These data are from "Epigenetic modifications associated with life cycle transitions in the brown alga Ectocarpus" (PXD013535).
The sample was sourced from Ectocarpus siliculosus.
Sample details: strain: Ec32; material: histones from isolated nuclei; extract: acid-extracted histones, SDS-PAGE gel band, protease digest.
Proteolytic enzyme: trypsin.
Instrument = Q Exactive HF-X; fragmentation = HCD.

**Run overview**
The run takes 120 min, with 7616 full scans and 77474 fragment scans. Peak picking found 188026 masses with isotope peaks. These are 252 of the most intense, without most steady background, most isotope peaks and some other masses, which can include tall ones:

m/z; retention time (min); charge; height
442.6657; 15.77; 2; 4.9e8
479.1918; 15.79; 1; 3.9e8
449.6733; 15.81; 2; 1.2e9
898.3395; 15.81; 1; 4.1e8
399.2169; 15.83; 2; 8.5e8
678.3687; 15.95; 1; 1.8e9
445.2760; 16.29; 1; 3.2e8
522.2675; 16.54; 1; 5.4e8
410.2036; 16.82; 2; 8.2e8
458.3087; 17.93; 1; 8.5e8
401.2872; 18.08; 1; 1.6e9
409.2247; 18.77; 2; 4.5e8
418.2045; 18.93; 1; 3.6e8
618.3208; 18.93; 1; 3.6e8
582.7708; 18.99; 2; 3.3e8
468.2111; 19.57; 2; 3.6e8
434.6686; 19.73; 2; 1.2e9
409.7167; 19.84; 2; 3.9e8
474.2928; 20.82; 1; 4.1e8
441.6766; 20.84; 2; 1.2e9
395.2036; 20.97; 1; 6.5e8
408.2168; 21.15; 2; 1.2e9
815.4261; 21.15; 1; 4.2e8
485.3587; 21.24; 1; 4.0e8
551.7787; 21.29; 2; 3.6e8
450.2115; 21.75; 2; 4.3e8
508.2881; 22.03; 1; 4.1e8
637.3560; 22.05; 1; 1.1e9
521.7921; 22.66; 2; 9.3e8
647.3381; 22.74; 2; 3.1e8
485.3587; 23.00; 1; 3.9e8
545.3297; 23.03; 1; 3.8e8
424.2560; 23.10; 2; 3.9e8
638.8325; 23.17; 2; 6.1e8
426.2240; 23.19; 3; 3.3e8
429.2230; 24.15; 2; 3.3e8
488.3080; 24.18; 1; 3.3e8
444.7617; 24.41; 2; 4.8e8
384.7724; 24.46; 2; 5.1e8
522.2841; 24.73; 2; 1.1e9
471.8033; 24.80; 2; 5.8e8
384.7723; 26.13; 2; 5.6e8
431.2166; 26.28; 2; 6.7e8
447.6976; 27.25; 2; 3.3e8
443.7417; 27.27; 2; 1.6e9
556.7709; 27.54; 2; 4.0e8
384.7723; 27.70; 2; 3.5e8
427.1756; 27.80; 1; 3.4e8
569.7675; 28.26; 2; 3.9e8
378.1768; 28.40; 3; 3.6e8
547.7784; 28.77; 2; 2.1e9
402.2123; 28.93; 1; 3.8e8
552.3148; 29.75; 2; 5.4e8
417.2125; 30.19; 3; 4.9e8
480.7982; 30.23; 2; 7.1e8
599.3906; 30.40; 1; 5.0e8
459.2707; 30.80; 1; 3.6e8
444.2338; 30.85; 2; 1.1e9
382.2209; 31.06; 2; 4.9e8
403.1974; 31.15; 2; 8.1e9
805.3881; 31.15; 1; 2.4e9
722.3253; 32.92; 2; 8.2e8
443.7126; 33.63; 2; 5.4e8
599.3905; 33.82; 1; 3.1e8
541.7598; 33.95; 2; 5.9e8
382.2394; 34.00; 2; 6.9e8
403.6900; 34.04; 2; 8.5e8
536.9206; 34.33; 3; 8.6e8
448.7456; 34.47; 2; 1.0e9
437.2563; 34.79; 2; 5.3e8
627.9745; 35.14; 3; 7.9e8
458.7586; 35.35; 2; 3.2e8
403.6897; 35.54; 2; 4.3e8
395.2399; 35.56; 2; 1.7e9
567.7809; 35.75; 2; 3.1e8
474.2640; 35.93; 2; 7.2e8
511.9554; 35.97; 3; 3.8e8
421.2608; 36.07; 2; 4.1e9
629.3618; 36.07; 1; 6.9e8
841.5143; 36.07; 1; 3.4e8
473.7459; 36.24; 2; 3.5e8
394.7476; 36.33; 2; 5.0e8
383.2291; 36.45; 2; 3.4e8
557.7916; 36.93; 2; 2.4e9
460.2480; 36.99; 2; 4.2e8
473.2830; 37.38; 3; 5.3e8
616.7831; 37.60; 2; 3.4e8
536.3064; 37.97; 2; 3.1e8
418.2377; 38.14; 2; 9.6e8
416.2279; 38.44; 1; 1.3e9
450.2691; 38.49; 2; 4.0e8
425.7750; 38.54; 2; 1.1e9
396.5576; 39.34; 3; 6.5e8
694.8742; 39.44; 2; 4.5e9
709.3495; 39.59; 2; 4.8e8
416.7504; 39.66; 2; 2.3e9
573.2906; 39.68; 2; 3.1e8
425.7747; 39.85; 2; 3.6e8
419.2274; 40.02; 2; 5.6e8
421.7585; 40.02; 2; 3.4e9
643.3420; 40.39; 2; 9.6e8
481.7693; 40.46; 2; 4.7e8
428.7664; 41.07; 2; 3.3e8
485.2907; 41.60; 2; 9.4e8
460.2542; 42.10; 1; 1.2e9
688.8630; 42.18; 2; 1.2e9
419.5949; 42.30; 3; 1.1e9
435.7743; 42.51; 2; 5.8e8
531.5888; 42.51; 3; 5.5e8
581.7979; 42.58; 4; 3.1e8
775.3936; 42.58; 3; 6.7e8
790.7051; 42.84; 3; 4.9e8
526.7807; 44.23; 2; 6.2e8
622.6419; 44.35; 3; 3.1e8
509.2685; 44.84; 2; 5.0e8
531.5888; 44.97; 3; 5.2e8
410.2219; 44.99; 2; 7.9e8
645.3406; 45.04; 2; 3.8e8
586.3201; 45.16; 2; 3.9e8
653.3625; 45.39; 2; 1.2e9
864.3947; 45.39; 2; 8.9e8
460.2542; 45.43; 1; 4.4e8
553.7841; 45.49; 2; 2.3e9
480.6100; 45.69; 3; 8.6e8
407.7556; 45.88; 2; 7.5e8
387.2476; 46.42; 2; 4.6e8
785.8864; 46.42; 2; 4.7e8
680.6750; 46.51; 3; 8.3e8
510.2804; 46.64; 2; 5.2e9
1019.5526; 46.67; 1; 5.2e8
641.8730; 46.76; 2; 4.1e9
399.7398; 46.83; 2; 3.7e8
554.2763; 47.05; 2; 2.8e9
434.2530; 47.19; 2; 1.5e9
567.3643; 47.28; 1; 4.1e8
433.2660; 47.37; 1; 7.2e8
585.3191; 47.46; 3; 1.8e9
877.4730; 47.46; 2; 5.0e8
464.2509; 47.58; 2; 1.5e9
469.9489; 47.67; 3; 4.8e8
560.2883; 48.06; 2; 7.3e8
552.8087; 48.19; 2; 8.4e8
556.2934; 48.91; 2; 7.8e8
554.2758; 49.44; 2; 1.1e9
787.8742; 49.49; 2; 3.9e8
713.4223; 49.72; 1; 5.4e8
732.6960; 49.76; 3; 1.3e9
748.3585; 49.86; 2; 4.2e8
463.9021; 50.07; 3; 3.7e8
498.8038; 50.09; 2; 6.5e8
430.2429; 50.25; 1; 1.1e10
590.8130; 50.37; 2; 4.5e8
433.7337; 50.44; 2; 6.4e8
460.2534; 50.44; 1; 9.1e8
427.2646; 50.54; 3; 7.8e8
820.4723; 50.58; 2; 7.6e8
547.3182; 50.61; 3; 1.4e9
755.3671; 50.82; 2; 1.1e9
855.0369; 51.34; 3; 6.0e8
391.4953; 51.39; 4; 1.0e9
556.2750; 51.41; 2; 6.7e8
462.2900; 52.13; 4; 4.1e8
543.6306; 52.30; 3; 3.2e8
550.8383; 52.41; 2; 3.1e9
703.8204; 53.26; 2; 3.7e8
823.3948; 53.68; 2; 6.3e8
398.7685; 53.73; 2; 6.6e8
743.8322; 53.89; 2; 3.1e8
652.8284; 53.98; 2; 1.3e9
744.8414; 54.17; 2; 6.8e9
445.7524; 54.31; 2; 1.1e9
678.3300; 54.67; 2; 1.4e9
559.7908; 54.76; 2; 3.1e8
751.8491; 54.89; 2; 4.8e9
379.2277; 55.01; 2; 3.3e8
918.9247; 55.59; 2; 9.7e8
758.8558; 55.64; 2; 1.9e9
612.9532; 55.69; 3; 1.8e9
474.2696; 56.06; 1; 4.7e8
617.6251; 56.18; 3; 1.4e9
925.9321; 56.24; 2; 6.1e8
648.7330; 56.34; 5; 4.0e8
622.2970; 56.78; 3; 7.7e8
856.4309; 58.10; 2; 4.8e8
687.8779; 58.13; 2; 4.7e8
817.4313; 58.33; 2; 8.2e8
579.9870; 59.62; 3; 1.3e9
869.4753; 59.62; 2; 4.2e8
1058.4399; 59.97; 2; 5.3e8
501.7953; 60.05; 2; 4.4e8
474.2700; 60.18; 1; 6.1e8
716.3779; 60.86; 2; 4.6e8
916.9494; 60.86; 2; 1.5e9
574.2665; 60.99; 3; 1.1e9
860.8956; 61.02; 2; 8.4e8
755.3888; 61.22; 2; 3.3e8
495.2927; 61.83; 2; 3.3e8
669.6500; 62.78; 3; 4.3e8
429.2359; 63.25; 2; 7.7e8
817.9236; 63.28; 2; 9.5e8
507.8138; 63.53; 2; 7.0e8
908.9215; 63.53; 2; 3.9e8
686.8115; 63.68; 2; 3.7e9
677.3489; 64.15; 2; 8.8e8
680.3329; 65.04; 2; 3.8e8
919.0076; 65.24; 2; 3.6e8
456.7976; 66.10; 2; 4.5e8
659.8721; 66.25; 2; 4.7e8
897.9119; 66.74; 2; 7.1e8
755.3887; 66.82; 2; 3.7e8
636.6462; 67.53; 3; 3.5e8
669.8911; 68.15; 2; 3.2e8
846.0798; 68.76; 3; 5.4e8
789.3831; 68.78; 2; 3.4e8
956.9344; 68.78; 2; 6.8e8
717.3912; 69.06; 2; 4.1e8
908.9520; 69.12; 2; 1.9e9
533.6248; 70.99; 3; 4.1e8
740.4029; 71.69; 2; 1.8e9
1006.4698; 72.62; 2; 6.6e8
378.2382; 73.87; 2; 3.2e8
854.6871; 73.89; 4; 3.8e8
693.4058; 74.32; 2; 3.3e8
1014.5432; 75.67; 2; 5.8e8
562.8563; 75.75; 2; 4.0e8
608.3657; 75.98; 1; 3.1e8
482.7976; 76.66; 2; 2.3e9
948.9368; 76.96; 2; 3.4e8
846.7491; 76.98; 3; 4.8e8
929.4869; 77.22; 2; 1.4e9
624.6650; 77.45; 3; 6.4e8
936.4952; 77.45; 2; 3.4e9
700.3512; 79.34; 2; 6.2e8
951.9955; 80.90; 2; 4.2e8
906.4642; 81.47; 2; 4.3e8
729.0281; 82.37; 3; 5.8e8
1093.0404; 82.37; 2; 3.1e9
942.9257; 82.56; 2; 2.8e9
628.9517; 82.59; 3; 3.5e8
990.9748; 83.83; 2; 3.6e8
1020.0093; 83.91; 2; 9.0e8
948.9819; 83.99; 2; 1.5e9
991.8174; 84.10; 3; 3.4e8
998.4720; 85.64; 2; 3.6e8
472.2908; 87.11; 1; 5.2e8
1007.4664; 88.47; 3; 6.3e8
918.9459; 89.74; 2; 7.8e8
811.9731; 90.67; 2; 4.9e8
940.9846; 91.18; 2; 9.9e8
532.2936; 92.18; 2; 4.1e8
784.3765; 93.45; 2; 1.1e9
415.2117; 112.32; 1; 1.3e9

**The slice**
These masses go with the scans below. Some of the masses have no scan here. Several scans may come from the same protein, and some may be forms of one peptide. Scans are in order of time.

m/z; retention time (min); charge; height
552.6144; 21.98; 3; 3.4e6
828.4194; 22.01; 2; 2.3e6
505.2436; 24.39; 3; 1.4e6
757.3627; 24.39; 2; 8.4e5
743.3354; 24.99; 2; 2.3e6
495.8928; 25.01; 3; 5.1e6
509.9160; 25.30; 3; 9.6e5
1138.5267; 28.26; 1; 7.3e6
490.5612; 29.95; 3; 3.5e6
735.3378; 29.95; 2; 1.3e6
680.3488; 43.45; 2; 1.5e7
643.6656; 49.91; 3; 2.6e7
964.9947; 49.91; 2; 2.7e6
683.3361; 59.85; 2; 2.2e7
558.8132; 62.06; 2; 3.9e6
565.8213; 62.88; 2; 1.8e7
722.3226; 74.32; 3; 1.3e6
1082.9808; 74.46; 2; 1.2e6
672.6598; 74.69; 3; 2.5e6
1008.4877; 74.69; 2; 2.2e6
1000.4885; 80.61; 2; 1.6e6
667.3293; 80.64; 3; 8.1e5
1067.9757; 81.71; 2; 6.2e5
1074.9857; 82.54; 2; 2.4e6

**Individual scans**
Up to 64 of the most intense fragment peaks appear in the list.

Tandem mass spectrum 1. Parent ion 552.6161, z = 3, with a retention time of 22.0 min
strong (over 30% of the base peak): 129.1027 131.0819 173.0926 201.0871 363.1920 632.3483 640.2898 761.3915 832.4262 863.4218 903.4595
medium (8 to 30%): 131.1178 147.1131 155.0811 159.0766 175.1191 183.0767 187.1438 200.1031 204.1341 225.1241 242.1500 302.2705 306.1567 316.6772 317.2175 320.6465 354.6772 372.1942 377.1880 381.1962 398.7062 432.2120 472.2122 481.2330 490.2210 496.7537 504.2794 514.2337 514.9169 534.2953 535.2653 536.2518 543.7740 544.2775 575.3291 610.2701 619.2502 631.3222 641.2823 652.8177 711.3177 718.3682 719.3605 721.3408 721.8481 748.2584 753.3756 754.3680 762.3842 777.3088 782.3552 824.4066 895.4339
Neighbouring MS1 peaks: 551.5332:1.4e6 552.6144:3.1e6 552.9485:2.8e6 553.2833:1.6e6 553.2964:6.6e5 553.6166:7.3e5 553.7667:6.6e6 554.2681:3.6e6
Matched peaks:
129.1027: y1-H2O
131.0819: internal AS-CO
147.1131: y1
159.0766: internal AS
173.0926: internal AE-CO
183.0767: internal AE-H2O
187.1438: a2
201.0871: internal AE
316.6772: y6^2+
320.6465: b5^2+
372.1942: y7-H2O^2+
377.1880: b6^2+
381.1962: y7^2+
481.2330: y13^3+
504.2794: y4
514.9169: y14^3+
575.3291: y5
632.3483: y6
640.2898: b5
652.8177: y12^2+
721.3408: y13^2+
721.8481: y13^2+ isotope
753.3756: b6
761.3915: y7
824.4066: b7
832.4262: y8
895.4339: b8
903.4595: y9
Matches:
  LTHC(pam)NIAAEGASNRK, 70%
Protein: RRM domain-containing protein (Uncharacterized, D7FN41), if the peptide is right

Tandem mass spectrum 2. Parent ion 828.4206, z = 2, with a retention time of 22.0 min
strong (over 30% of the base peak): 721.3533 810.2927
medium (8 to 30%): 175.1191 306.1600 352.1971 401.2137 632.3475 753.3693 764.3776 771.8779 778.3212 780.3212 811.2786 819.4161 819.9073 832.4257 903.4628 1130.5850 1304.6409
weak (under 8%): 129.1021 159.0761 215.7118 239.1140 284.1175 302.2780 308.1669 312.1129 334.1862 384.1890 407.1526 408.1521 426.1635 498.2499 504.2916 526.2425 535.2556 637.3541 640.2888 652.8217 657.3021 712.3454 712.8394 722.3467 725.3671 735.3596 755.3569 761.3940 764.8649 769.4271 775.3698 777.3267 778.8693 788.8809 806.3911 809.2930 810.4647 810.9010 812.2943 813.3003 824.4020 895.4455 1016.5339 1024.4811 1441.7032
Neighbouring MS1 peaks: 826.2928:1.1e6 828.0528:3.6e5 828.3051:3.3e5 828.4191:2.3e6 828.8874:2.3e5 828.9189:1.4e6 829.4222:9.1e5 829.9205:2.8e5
Matched peaks:
129.1021: y1-H2O
159.0761: internal AS
239.1140: internal TH
284.1175: internal HC(pam)-CO
312.1129: internal HC(pam)
334.1862: b3-H2O
352.1971: b3
498.2499: a4
504.2916: y4
526.2425: b4
632.3475: y6
640.2888: b5
652.8217: y12^2+
712.3454: y13-H2O^2+
712.8394: y13-NH3^2+
721.3533: y13^2+
735.3596: b6-H2O
753.3693: b6
755.3569: b14^2+
761.3940: y7
771.8779: y14^2+
806.3911: b7-H2O
819.4161: precursor-H2O^2+
819.9073: precursor-NH3^2+
824.4020: b7
832.4257: y8
895.4455: b8
903.4628: y9
1016.5339: y10
1024.4811: b9
1130.5850: y11
1304.6409: y12
1441.7032: y13
Matches:
  LTHC(pam)NIAAEGASNRK, 90%
Protein: RRM domain-containing protein (Uncharacterized, D7FN41)

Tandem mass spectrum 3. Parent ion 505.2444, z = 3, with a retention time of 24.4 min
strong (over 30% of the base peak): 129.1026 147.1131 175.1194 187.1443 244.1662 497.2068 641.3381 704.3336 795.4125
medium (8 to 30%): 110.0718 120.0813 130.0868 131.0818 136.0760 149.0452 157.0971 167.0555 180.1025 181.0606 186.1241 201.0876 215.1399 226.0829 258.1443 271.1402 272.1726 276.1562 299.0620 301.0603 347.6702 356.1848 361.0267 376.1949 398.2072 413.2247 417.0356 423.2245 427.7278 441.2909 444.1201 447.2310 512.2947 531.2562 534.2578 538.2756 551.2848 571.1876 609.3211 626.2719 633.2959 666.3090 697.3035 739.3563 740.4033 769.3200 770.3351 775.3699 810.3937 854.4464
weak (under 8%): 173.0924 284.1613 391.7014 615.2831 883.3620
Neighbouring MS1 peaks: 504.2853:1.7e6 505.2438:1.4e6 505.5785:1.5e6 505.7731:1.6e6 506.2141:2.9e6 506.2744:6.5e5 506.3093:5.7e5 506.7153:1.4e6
Matched peaks:
110.0718: imm(H)
175.1194: y1
187.1443: a2
215.1399: b2
376.1949: y3
447.2310: y4
615.2831: y6-H2O
626.2719: b5
633.2959: y6
704.3336: y7
739.3563: b6
775.3699: y8
810.3937: b7
Matches:
  LTHC(cam)NIAAEGASNR, 99%
Protein: RRM domain-containing protein (Uncharacterized, D7FN41)
Probably mixed in: GVNVEVTHR (2+, m/z 505.77): b2 157.0971, b3 271.1402, y3 413.2247, y4 512.2947, y5 641.3381, y6 740.4033, y7 854.4464

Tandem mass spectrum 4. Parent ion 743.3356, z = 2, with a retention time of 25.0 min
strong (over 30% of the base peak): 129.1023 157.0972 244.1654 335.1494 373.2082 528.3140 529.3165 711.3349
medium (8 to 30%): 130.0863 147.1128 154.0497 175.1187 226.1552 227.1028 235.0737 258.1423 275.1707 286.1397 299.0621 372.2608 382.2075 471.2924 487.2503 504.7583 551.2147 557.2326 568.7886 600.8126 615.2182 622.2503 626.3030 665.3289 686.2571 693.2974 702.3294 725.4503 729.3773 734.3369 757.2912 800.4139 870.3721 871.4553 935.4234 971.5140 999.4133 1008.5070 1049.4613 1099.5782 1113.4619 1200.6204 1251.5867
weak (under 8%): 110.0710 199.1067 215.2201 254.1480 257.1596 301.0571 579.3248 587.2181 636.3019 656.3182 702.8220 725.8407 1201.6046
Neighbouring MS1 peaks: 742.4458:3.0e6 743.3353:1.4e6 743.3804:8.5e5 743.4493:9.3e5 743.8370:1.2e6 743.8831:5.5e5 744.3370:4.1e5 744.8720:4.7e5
Matched peaks:
110.0710: imm(H)
129.1023: y1-H2O
130.0863: y1-NH3
147.1128: y1
235.0737: b2
258.1423: y2-H2O
373.2082: y3
487.2503: y4
504.7583: y9^2+
557.2326: b11^2+
568.7886: y11^2+
615.2182: b6
626.3030: y12^2+
686.2571: b7
693.2974: b8-CH4SO
711.3349: precursor-CH4SO^2+
729.3773: y6
734.3369: precursor-H2O^2+
757.2912: b8
800.4139: y7
870.3721: b9
871.4553: y8
935.4234: b10-CH4SO
999.4133: b10
1008.5070: y9
1049.4613: b11-CH4SO
1113.4619: b11
1251.5867: y12
Matches:
  SM(ox)DGAHAALENPEK, 99%
Protein: RRM domain-containing protein (Uncharacterized, D7FN41)

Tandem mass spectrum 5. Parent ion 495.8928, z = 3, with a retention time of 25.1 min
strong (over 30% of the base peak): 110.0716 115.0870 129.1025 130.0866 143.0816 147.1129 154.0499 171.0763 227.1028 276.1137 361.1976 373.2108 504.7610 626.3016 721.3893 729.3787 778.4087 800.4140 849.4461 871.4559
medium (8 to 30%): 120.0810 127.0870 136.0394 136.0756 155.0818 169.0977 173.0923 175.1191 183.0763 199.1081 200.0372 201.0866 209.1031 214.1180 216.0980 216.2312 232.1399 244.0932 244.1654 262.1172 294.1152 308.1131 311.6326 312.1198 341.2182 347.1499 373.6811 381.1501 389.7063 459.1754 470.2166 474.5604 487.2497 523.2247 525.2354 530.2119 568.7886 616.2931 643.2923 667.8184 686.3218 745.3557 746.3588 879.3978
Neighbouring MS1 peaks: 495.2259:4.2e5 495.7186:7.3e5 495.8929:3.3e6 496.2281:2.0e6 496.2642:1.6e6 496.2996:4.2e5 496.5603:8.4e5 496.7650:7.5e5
Same neutral mass as scan 4, at another charge and at about the same time. Recurring here: that scan's y3, y4, y6, y7, y8, y9^2+, y11^2+ and y12^2+.
Matched peaks:
110.0716: imm(H)
129.1025: y1-H2O
130.0866: y1-NH3
147.1129: y1
171.0763: b2-CH4SO
244.0932: internal DGA
308.1131: b6^2+
373.2108: y3
381.1501: internal DGAH
474.5604: precursor-CH4SO^3+
487.2497: y4
504.7610: y9^2+
568.7886: y11^2+
616.2931: y5
626.3016: y12^2+
729.3787: y6
800.4140: y7
871.4559: y8
Matches:
  SM(ox)DGAHAALENPEK, 99%
Protein: RRM domain-containing protein (Uncharacterized, D7FN41)
Probably mixed in: AAAGPEPGPPK (2+, m/z 496.26): b2 143.0816, b3 214.1180, y2 244.1654, y3 341.2182, y7 721.3893, y8 778.4087, y9 849.4461

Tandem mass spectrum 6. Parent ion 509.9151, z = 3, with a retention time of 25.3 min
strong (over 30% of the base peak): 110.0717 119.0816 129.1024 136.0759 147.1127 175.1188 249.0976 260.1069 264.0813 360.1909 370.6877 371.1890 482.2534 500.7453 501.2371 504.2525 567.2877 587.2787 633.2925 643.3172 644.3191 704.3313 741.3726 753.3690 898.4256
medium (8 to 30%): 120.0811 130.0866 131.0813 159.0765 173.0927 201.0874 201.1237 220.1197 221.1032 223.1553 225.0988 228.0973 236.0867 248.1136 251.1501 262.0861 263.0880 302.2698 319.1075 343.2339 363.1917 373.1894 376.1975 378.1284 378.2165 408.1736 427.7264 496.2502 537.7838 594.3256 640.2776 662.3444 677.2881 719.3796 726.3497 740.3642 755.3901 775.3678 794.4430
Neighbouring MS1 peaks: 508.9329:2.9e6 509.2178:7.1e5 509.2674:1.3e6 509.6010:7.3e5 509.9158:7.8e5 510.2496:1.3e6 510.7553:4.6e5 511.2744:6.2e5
Compared with scan 3, this peptide measures about 14.01 Da heavier. The peaks in common include that scan's y1, y3, y6, y7 and y8. Shifted by that mass: scan 3's b6 to 753.3690.
Matched peaks:
110.0717: imm(H)
175.1188: y1
376.1975: y3
504.2525: y5
633.2925: y6
704.3313: y7
753.3690: b6
775.3678: y8
Matches:
  LTHC(pam)NIAAEGASNR, 70%
Protein: RRM domain-containing protein (Uncharacterized, D7FN41), if the peptide is right

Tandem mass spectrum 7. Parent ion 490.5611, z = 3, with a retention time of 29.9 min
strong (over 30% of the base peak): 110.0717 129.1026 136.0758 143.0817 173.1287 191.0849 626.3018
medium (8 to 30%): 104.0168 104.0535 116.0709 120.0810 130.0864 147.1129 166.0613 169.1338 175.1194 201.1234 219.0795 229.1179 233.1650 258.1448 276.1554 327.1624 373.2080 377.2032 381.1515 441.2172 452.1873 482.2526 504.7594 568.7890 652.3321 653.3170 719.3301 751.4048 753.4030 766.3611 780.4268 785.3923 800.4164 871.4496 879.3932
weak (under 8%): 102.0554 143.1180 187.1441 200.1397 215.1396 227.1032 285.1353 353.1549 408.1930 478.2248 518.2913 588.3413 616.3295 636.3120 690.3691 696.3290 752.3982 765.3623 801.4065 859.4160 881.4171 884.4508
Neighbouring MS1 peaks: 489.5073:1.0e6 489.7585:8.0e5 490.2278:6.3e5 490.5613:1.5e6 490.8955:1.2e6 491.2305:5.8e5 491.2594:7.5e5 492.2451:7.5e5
Relative to scan 5, this peptide measures about 16.00 Da lighter. The peaks in common include that scan's y1, y3, y7, y8, y9^2+, y11^2+ and y12^2+.
Matched peaks:
102.0554: imm(E)
104.0535: imm(M)
110.0717: imm(H)
129.1026: y1-H2O
130.0864: y1-NH3
147.1129: y1
191.0849: a2
219.0795: b2
258.1448: y2-H2O
276.1554: y2
373.2080: y3
381.1515: internal DGAH
504.7594: y9^2+
568.7890: y11^2+
626.3018: y12^2+
800.4164: y7
871.4496: y8
Matches:
  SMDGAHAALENPEK, 99%
Protein: RRM domain-containing protein (Uncharacterized, D7FN41)

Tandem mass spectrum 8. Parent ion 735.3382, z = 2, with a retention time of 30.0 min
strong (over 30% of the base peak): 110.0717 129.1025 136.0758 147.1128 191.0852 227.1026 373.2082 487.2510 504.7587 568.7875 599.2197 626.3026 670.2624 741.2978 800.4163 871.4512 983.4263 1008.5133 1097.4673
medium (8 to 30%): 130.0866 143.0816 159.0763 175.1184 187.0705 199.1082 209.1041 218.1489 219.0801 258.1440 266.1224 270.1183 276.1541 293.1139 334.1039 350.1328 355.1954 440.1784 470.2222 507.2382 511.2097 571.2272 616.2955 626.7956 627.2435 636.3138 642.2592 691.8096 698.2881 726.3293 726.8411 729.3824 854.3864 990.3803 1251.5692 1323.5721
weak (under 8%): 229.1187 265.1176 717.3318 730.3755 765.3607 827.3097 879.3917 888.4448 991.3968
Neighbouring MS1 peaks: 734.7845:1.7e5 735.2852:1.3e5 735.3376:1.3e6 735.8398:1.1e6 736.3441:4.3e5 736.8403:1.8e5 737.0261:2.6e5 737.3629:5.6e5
Same neutral mass as scan 7, in a different charge state and at about the same time. Recurring here: that scan's y1, y2, y3, y7, y8, y9^2+, y11^2+ and y12^2+.
Matched peaks:
110.0717: imm(H)
129.1025: y1-H2O
130.0866: y1-NH3
143.0816: internal AA
147.1128: y1
191.0852: a2
199.1082: internal PE-CO
209.1041: internal AH
219.0801: b2
227.1026: internal PE
258.1440: y2-H2O
266.1224: internal GAH
276.1541: y2
334.1039: b3
355.1954: y3-H2O
373.2082: y3
470.2222: y4-NH3
487.2510: y4
504.7587: y9^2+
568.7875: y11^2+
571.2272: a6
599.2197: b6
616.2955: y5
626.3026: y12^2+
670.2624: b7
726.3293: precursor-H2O^2+
729.3824: y6
741.2978: b8
800.4163: y7
854.3864: b9
871.4512: y8
983.4263: b10
1008.5133: y9
1097.4673: b11
1323.5721: b13
Matches:
  SMDGAHAALENPEK, 99%
Protein: RRM domain-containing protein (Uncharacterized, D7FN41)

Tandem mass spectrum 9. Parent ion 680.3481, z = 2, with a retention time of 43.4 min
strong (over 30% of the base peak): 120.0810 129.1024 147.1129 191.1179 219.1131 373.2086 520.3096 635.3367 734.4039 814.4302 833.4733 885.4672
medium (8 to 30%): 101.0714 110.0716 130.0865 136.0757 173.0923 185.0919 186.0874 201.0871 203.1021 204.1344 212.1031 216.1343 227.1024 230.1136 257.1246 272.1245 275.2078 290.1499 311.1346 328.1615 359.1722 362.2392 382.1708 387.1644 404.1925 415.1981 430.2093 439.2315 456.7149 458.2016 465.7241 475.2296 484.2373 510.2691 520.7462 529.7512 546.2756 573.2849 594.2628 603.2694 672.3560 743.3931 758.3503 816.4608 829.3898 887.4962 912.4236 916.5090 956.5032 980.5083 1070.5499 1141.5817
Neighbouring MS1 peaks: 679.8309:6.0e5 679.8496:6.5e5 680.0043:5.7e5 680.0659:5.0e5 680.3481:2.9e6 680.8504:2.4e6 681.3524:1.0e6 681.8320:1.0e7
Matched peaks:
120.0810: imm(F)
129.1024: y1-H2O
130.0865: y1-NH3
147.1129: y1
173.0923: internal AE-CO
186.0874: internal AN
191.1179: a2
201.0871: internal AE
219.1131: b2
227.1024: internal EP
257.1246: internal AAN
290.1499: b3
328.1615: internal AANA
373.2086: y3
387.1644: b4-NH3
404.1925: b4
458.2016: b5-NH3
475.2296: b5
484.2373: y4-H2O
573.2849: y5
672.3560: y6
743.3931: y7
814.4302: y8
885.4672: y9
956.5032: y10
1070.5499: y11
1141.5817: y12
Matches:
  FAANAAAAVAEPEK, 99%
Protein: RRM domain-containing protein (Uncharacterized, D7FN41)

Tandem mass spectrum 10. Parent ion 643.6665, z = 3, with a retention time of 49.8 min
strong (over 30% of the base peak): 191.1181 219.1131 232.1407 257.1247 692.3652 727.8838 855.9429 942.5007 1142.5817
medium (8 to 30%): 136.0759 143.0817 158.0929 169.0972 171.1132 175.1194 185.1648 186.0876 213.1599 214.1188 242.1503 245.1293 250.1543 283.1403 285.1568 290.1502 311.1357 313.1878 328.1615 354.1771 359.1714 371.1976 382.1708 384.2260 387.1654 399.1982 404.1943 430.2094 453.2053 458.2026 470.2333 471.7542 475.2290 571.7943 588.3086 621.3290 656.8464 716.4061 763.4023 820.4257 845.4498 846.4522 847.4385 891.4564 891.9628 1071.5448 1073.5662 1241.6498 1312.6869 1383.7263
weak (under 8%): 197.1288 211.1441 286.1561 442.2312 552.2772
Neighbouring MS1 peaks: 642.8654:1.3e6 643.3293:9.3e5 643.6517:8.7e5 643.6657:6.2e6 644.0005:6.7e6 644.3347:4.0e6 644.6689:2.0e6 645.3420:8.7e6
Relative to scan 9, this peptide measures about 569.30 Da heavier. Shared peaks include scan 9's b2, b3, b4 and b5. Shifted by that mass: scan 9's y1 to 716.4061 (y6 here), y3 to 942.5007 (y8 here), y5 to 1142.5817 (y10 here), y6 to 1241.6498 (y11 here), y7 to 1312.6869 (y12 here).
Matched peaks:
143.0817: internal AA
158.0929: y1-NH3
171.1132: internal AV
175.1194: y1
186.0876: internal AN
191.1181: a2
214.1188: internal AAA
219.1131: b2
232.1407: y2
242.1503: internal QL
257.1247: internal AAN
285.1568: internal AAAA
290.1502: b3
313.1878: internal AAAV
328.1615: internal AANA
387.1654: b4-NH3
404.1943: b4
458.2026: b5-NH3
471.7542: y8^2+
475.2290: b5
571.7943: y10^2+
588.3086: y5
621.3290: y11^2+
656.8464: y12^2+
692.3652: y13^2+
716.4061: y6
727.8838: y14^2+
763.4023: y15^2+
820.4257: y16^2+
845.4498: y7
846.4522: y7 isotope
855.9429: y17^2+
891.4564: y18^2+
891.9628: y18^2+ isotope
942.5007: y8
1071.5448: y9
1142.5817: y10
1241.6498: y11
1312.6869: y12
1383.7263: y13
Matches:
  FAANAAAAVAEPEKQLDGR, 99%
Protein: RRM domain-containing protein (Uncharacterized, D7FN41)

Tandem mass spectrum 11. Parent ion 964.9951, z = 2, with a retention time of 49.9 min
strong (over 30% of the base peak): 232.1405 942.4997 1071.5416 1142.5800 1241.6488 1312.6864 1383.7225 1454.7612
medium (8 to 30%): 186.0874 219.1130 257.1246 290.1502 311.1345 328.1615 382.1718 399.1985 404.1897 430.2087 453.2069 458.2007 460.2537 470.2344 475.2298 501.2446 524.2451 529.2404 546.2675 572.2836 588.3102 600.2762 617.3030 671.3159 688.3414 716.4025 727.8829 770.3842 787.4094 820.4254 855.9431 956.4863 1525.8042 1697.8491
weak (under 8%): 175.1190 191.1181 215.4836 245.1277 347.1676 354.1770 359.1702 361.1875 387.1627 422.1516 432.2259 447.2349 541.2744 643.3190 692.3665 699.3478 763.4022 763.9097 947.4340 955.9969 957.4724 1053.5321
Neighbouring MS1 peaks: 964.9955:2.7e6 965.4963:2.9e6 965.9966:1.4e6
The same neutral mass as scan 10, at another charge and at about the same time. Recurring here: that scan's y11, y12, y13, y13^2+, y14^2+, y15^2+, y16^2+ and y17^2+.
Matched peaks:
175.1190: y1
186.0874: internal AN
191.1181: a2
219.1130: b2
232.1405: y2
257.1246: internal AAN
290.1502: b3
328.1615: internal AANA
347.1676: y3
387.1627: b4-NH3
404.1897: b4
447.2349: a5
458.2007: b5-NH3
460.2537: y4
475.2298: b5
529.2404: b6-NH3
546.2675: b6
588.3102: y5
600.2762: b7-NH3
617.3030: b7
671.3159: b8-NH3
688.3414: b8
692.3665: y13^2+
716.4025: y6
727.8829: y14^2+
763.4022: y15^2+
763.9097: y15^2+ isotope
770.3842: b9-NH3
787.4094: b9
820.4254: y16^2+
855.9431: y17^2+
942.4997: y8
955.9969: precursor-H2O^2+
956.4863: precursor-NH3^2+
1053.5321: y9-H2O
1071.5416: y9
1142.5800: y10
1241.6488: y11
1312.6864: y12
1383.7225: y13
1454.7612: y14
1525.8042: y15
1697.8491: b17
Matches:
  FAANAAAAVAEPEKQLDGR, 99%
Protein: RRM domain-containing protein (Uncharacterized, D7FN41)

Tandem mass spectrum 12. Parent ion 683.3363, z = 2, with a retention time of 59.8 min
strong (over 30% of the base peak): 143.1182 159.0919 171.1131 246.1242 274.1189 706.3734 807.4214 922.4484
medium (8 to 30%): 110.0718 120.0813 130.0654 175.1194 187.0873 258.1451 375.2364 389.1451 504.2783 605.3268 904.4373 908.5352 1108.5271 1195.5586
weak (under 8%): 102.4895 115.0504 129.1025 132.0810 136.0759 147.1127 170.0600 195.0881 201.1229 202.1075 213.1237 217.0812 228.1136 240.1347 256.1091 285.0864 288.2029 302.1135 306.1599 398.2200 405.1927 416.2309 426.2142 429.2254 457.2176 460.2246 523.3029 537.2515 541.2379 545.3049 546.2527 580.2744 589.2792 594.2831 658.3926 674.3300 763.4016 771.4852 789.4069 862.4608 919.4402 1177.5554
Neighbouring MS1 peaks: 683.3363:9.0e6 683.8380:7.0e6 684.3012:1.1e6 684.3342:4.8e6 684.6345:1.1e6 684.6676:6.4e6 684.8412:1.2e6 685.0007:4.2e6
Matched peaks:
143.1182: a2
159.0919: imm(W)
171.1131: b2
175.1194: y1
201.1229: internal LS
217.0812: internal DT
240.1347: b3-H2O
246.1242: internal SW-CO
256.1091: internal SW-H2O
258.1451: b3
274.1189: internal SW
288.2029: y2
302.1135: internal WD
375.2364: y3
389.1451: internal SWD
426.2142: b4-H2O
504.2783: y4
541.2379: b5-H2O
546.2527: y9-NH3^2+
589.2792: y10-H2O^2+
605.3268: y5
674.3300: precursor-H2O^2+
706.3734: y6
789.4069: y7-H2O
807.4214: y7
904.4373: y8-H2O
922.4484: y8
1108.5271: y9
1177.5554: y10-H2O
1195.5586: y10
Matches:
  GLSWDTTTESLR, 99%
Protein: RRM domain-containing protein (Uncharacterized, D7FN41)

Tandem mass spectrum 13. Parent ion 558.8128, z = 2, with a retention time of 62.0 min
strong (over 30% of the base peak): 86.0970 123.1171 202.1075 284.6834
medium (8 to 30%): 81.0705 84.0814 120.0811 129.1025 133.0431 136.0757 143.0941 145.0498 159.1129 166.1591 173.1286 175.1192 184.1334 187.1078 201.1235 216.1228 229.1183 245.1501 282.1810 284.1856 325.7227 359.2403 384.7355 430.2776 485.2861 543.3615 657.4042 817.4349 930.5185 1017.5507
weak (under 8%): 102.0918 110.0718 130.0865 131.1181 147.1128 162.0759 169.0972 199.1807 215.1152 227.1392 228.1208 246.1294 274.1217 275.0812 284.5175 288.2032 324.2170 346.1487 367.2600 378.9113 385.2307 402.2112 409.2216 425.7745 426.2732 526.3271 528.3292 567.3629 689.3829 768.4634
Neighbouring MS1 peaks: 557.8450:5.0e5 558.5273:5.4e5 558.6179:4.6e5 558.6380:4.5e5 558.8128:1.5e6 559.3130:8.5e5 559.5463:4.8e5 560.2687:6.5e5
Matched peaks:
86.0970: imm(L/I)
133.0431: imm(C(cam))
159.1129: a2
169.0972: b2-H2O
175.1192: y1
187.1078: b2
282.1810: b3-H2O
288.2032: y2
359.2403: y3
409.2216: y7^2+
430.2776: y4
543.3615: y5
657.4042: y6
817.4349: y7
930.5185: y8
1017.5507: y9
Matches:
  VSLC(cam)NLAALR, 99%
Protein: RRM domain-containing protein (Uncharacterized, D7FN41)

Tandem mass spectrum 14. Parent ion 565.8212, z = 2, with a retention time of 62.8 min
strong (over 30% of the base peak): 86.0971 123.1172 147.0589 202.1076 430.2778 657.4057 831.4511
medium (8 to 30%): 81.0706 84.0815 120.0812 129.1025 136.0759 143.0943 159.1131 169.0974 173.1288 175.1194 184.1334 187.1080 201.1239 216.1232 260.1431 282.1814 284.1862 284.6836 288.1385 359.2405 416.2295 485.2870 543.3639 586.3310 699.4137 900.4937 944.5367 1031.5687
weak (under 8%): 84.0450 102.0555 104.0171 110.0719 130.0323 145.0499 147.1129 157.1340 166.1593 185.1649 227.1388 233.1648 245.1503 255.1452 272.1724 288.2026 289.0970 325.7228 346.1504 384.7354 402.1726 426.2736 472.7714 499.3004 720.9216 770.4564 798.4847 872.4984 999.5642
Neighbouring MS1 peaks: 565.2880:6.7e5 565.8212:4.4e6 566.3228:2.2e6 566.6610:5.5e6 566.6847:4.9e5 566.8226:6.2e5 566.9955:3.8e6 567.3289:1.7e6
Compared with scan 13, this peptide measures about 14.02 Da heavier. Shared peaks include scan 13's b2, y1, y2, y3, y4, y5 and y6. Shifted by that mass, divided by the ion's charge: scan 13's y7 to 831.4511, y7^2+ to 416.2295, y8 to 944.5367, y9 to 1031.5687.
Matched peaks:
86.0971: imm(L/I)
159.1131: a2
169.0974: b2-H2O
173.1288: internal SL-CO
175.1194: y1
187.1080: b2
201.1239: internal SL
260.1431: internal LC(pam)-CO
282.1814: b3-H2O
288.1385: internal LC(pam)
288.2026: y2
289.0970: internal C(pam)N
359.2405: y3
416.2295: y7^2+
430.2778: y4
472.7714: y8^2+
543.3639: y5
657.4057: y6
831.4511: y7
944.5367: y8
1031.5687: y9
Matches:
  VSLC(pam)NLAALR, 90%
Protein: RRM domain-containing protein (Uncharacterized, D7FN41)

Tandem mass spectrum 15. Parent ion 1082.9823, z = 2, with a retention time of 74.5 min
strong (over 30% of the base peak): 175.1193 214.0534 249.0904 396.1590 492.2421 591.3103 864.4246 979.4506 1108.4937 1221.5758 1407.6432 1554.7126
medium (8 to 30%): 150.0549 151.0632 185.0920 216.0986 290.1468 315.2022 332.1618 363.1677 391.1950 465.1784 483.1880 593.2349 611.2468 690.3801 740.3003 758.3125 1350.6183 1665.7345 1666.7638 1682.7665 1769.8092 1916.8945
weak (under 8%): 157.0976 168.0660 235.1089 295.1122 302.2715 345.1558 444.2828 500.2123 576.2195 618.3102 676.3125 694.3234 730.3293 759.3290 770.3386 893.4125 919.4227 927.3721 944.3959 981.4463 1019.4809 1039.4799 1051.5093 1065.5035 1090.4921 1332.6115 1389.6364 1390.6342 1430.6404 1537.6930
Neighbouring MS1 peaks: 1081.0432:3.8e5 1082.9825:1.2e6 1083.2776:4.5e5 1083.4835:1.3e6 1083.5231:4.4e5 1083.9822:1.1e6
Matched peaks:
175.1193: y1
185.0920: b2-CH4SO
216.0986: internal SQ
235.1089: internal FS
249.0904: b2
290.1468: y2
295.1122: internal M(ox)F
332.1618: b3-CH4SO
345.1558: internal FSQ-H2O
363.1677: internal FSQ
391.1950: y3
396.1590: b3
465.1784: b4-H2O
483.1880: b4
492.2421: y4
591.3103: y5
593.2349: b5-H2O
611.2468: b5
690.3801: y6
694.3234: b6-CH4SO
740.3003: b6-H2O
758.3125: b6
864.4246: y7
944.3959: b8
979.4506: y8
1090.4921: y9-H2O
1108.4937: y9
1221.5758: y10
1332.6115: y11-H2O
1350.6183: y11
1389.6364: y12-H2O
1390.6342: y12-NH3
1407.6432: y12
1537.6930: y13-NH3
1554.7126: y13
1665.7345: y14-NH3
1682.7665: y14
1769.8092: y15
1916.8945: y16
Matches:
  TM(ox)FSQFGELEDC(pam)VVTTDR, 90%
Protein: RRM domain-containing protein (Uncharacterized, D7FN41)

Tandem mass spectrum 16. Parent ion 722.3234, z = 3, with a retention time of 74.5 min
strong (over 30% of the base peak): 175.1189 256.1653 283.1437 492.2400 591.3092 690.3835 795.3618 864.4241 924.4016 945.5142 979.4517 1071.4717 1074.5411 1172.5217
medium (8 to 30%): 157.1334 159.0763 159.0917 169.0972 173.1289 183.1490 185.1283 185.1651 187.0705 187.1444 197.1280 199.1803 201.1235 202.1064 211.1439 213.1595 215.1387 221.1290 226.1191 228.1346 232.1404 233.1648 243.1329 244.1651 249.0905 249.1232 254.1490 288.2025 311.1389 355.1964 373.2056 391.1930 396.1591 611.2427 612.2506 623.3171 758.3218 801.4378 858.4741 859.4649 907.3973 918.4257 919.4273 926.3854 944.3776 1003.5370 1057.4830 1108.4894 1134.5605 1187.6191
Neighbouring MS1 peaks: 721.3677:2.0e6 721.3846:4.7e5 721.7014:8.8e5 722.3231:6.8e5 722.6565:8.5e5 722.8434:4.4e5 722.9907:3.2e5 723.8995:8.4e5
Same neutral mass as scan 15, in a different charge state and at about the same time. Shared peaks include that scan's y1, y3, y4, y5, y6, y7, y8 and y9.
Matched peaks:
175.1189: y1
249.0905: b2
391.1930: y3
396.1591: b3
492.2400: y4
591.3092: y5
611.2427: b5
690.3835: y6
758.3218: b6
864.4241: y7
944.3776: b8
979.4517: y8
1108.4894: y9
Matches:
  TM(ox)FSQFGELEDC(pam)VVTTDR, 90%
Protein: RRM domain-containing protein (Uncharacterized, D7FN41)

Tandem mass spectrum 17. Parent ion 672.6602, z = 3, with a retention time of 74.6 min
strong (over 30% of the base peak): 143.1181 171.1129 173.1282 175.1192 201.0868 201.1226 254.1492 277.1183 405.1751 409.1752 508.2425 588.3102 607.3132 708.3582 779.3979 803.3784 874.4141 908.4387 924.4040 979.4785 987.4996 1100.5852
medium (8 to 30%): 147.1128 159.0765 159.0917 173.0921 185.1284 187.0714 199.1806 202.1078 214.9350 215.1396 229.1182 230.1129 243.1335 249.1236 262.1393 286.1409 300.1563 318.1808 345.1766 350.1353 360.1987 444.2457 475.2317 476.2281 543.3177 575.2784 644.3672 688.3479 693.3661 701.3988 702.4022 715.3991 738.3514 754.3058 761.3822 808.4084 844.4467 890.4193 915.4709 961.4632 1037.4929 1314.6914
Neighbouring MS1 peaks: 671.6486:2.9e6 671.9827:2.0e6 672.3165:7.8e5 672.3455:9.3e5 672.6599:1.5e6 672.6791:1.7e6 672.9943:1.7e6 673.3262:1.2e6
Matched peaks:
143.1181: a2
147.1128: y1
171.1129: b2
262.1393: y2
300.1563: internal GEI
318.1808: b3
345.1766: y3-CH4SO
350.1353: internal YGE
405.1751: internal FEQ
409.1752: y3
444.2457: y4-CH4SO
508.2425: y4
575.2784: b5
607.3132: y5
708.3582: y6
715.3991: y7-CH4SO
738.3514: b6
761.3822: y7-H2O
779.3979: y7
908.4387: y8
924.4040: b8
961.4632: y9-H2O
979.4785: y9
1037.4929: b9
Matches:
  AVFEQYGEIAEATVVM(ox)DK, 99%
Protein: RRM domain-containing protein (Uncharacterized, D7FN41)
Probably mixed in: ASIETQADVLLADVNHYR (3+, m/z 672.35): b2 159.0765, y1 175.1192, y5 688.3479, y6 803.3784, y7 874.4141, y8 987.4996, y9 1100.5852

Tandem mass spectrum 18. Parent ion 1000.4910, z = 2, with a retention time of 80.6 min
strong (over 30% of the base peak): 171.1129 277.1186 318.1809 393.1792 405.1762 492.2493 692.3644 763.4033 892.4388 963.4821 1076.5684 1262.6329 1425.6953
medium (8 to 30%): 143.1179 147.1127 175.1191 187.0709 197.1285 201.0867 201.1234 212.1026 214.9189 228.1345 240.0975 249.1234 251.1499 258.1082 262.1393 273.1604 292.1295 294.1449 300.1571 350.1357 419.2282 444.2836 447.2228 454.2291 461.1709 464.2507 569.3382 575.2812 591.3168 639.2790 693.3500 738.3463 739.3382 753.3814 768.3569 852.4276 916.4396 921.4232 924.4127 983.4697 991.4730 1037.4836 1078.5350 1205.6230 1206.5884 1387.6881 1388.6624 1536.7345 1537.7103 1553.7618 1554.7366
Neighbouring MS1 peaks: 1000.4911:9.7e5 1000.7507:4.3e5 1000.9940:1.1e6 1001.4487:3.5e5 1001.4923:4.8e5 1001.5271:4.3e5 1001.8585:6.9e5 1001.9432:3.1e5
Against scan 17, this peptide measures about 15.99 Da lighter. The peaks in common include that scan's b2, b3, b5, b6, b8, b9, y1 and y2. Shifted by that mass: scan 17's y3 to 393.1792, y4 to 492.2493, y5 to 591.3168, y6 to 692.3644, y7 to 763.4033.
Matched peaks:
143.1179: a2
147.1127: y1
171.1129: b2
187.0709: internal GE
201.0867: internal AE
201.1234: internal TV
240.0975: internal EQ-H2O
249.1234: internal FE-CO
258.1082: internal EQ
262.1393: y2
277.1186: internal FE
292.1295: internal QY
300.1571: internal GEI
318.1809: b3
350.1357: internal YGE
393.1792: y3
405.1762: internal FEQ
419.2282: a4
447.2228: b4
492.2493: y4
575.2812: b5
591.3168: y5
692.3644: y6
738.3463: b6
763.4033: y7
892.4388: y8
924.4127: b8
963.4821: y9
991.4730: precursor-H2O^2+
1037.4836: b9
1076.5684: y10
1205.6230: y11
1262.6329: y12
1425.6953: y13
1536.7345: y14-NH3
1553.7618: y14
Matches:
  AVFEQYGEIAEATVVMDK, 99%
Protein: RRM domain-containing protein (Uncharacterized, D7FN41)

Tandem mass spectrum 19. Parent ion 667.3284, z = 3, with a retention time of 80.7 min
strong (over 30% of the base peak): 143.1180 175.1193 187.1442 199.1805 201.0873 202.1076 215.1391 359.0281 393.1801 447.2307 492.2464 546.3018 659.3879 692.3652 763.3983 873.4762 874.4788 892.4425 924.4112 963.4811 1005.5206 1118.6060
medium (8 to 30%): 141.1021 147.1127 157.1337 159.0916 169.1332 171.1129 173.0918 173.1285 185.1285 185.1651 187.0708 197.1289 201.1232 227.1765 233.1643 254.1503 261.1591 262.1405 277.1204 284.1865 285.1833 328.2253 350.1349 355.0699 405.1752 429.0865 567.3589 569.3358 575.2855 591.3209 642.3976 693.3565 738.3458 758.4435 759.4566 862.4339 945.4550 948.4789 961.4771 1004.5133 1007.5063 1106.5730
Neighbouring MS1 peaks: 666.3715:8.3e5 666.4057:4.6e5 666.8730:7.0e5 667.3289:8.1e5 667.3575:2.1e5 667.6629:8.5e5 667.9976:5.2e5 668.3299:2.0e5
The same neutral mass as scan 18, in a different charge state and at about the same time. Recurring here: that scan's y2, y3, y4, y5, y6, y7, y8 and y9.
Matched peaks:
143.1180: a2
147.1127: y1
171.1129: b2
262.1405: y2
350.1349: internal YGE
393.1801: y3
405.1752: internal FEQ
492.2464: y4
575.2855: b5
591.3209: y5
692.3652: y6
738.3458: b6
763.3983: y7
892.4425: y8
924.4112: b8
963.4811: y9
Matches:
  AVFEQYGEIAEATVVMDK, 99%
Protein: RRM domain-containing protein (Uncharacterized, D7FN41)
Probably mixed in: TLLMDVLVGQSR (2+, m/z 666.37): y1 175.1193, b2 215.1391, b3 328.2253, y4 447.2307, y5 546.3018, y6 659.3879, y8 873.4762, y9 1004.5133

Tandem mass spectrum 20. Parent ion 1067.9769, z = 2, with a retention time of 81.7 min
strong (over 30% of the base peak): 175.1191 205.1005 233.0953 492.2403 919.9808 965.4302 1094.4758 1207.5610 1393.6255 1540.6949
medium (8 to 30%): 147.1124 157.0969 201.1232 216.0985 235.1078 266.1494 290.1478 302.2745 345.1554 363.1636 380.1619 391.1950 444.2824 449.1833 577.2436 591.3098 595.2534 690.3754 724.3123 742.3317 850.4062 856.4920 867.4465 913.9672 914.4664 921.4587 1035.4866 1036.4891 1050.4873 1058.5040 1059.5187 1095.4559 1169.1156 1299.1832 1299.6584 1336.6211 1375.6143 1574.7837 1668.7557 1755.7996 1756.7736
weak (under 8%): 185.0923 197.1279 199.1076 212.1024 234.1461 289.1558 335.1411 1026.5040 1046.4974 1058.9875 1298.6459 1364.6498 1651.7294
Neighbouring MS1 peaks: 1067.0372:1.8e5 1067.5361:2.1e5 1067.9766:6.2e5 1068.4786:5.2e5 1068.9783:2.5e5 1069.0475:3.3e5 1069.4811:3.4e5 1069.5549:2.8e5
Compared with scan 16, this peptide measures about 30.01 Da lighter. The peaks in common include scan 16's y1, y3, y4, y5 and y6.
Matched peaks:
175.1191: y1
201.1232: internal VT
205.1005: a2
216.0985: internal SQ
233.0953: b2
235.1078: internal FS
290.1478: y2
345.1554: internal FSQ-H2O
363.1636: internal FSQ
380.1619: b3
391.1950: y3
449.1833: b4-H2O
492.2403: y4
577.2436: b5-H2O
591.3098: y5
595.2534: b5
690.3754: y6
724.3123: b6-H2O
742.3317: b6
850.4062: y7
965.4302: y8
1094.4758: y9
1207.5610: y10
1336.6211: y11
1375.6143: y12-H2O
1393.6255: y12
1540.6949: y13
1651.7294: y14-NH3
1668.7557: y14
1755.7996: y15
Matches:
  TMFSQFGELEDC(cam)VVTTDR, 99%
Protein: RRM domain-containing protein (Uncharacterized, D7FN41)

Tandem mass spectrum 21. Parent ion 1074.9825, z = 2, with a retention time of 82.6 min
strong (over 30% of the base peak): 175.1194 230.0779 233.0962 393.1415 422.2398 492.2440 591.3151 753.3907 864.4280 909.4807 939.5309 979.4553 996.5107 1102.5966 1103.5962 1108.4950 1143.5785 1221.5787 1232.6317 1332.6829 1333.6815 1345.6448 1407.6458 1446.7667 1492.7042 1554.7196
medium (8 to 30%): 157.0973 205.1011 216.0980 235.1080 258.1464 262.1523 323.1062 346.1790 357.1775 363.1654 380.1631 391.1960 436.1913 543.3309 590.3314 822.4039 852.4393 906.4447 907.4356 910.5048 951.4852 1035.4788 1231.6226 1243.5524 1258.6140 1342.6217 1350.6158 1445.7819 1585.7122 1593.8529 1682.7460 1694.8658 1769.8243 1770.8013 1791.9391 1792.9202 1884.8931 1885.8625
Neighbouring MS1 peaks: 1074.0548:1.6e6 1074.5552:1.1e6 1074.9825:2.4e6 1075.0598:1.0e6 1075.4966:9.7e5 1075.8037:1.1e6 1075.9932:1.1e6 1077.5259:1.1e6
Relative to scan 20, this peptide measures about 14.01 Da heavier. Shared peaks include that scan's b2, b3, y1, y3, y4 and y5. Moved by the same mass: that scan's y7 to 864.4280, y8 to 979.4553, y9 to 1108.4950, y10 to 1221.5787, y11 to 1350.6158.
Matched peaks:
175.1194: y1
205.1011: a2
233.0962: b2
363.1654: internal FSQ
380.1631: b3
391.1960: y3
492.2440: y4
591.3151: y5
864.4280: y7
979.4553: y8
1108.4950: y9
1221.5787: y10
1350.6158: y11
1407.6458: y12
1554.7196: y13
1769.8243: y15
Matches:
  TMFSQFGELEDC(pam)VVTTDR, 75%
Protein: RRM domain-containing protein (Uncharacterized, D7FN41), if the peptide is right

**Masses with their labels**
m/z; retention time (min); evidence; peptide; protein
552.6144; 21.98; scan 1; LTHC(pam)NIAAEGASNRK (uncertain); Uncharacterized, if the peptide is right
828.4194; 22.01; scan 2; LTHC(pam)NIAAEGASNRK; Uncharacterized
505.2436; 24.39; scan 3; LTHC(cam)NIAAEGASNR; Uncharacterized
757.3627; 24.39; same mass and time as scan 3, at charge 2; LTHC(cam)NIAAEGASNR; Uncharacterized
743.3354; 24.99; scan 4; SM(ox)DGAHAALENPEK; Uncharacterized
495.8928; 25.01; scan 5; SM(ox)DGAHAALENPEK; Uncharacterized
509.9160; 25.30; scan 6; LTHC(pam)NIAAEGASNR (uncertain); Uncharacterized, if the peptide is right
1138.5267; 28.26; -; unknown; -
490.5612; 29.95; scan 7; SMDGAHAALENPEK; Uncharacterized
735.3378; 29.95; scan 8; SMDGAHAALENPEK; Uncharacterized
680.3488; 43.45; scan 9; FAANAAAAVAEPEK; Uncharacterized
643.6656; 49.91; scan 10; FAANAAAAVAEPEKQLDGR; Uncharacterized
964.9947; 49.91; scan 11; FAANAAAAVAEPEKQLDGR; Uncharacterized
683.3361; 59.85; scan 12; GLSWDTTTESLR; Uncharacterized
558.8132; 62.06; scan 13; VSLC(cam)NLAALR; Uncharacterized
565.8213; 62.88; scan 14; VSLC(pam)NLAALR; Uncharacterized
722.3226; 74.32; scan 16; TM(ox)FSQFGELEDC(pam)VVTTDR; Uncharacterized
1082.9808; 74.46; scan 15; TM(ox)FSQFGELEDC(pam)VVTTDR; Uncharacterized
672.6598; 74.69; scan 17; AVFEQYGEIAEATVVM(ox)DK; Uncharacterized
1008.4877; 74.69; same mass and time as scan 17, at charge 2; AVFEQYGEIAEATVVM(ox)DK; Uncharacterized
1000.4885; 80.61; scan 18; AVFEQYGEIAEATVVMDK; Uncharacterized
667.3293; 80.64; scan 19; AVFEQYGEIAEATVVMDK; Uncharacterized
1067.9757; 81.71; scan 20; TMFSQFGELEDC(cam)VVTTDR; Uncharacterized
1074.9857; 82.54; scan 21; TMFSQFGELEDC(pam)VVTTDR (uncertain); Uncharacterized, if the peptide is right

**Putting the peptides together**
- Scans 2, 3, 4, 5, 7, 8, 9, 10, 11, 12, 13, 14, 15, 16, 17, 18, 19 and 20: 9 peptides of RRM domain-containing protein (Uncharacterized, D7FN41). These scans cover residues 181-198, 213-226, 232-241, 287-316 and 331-364 of its 470 residues. Scans 1, 6 and 21 may belong here too.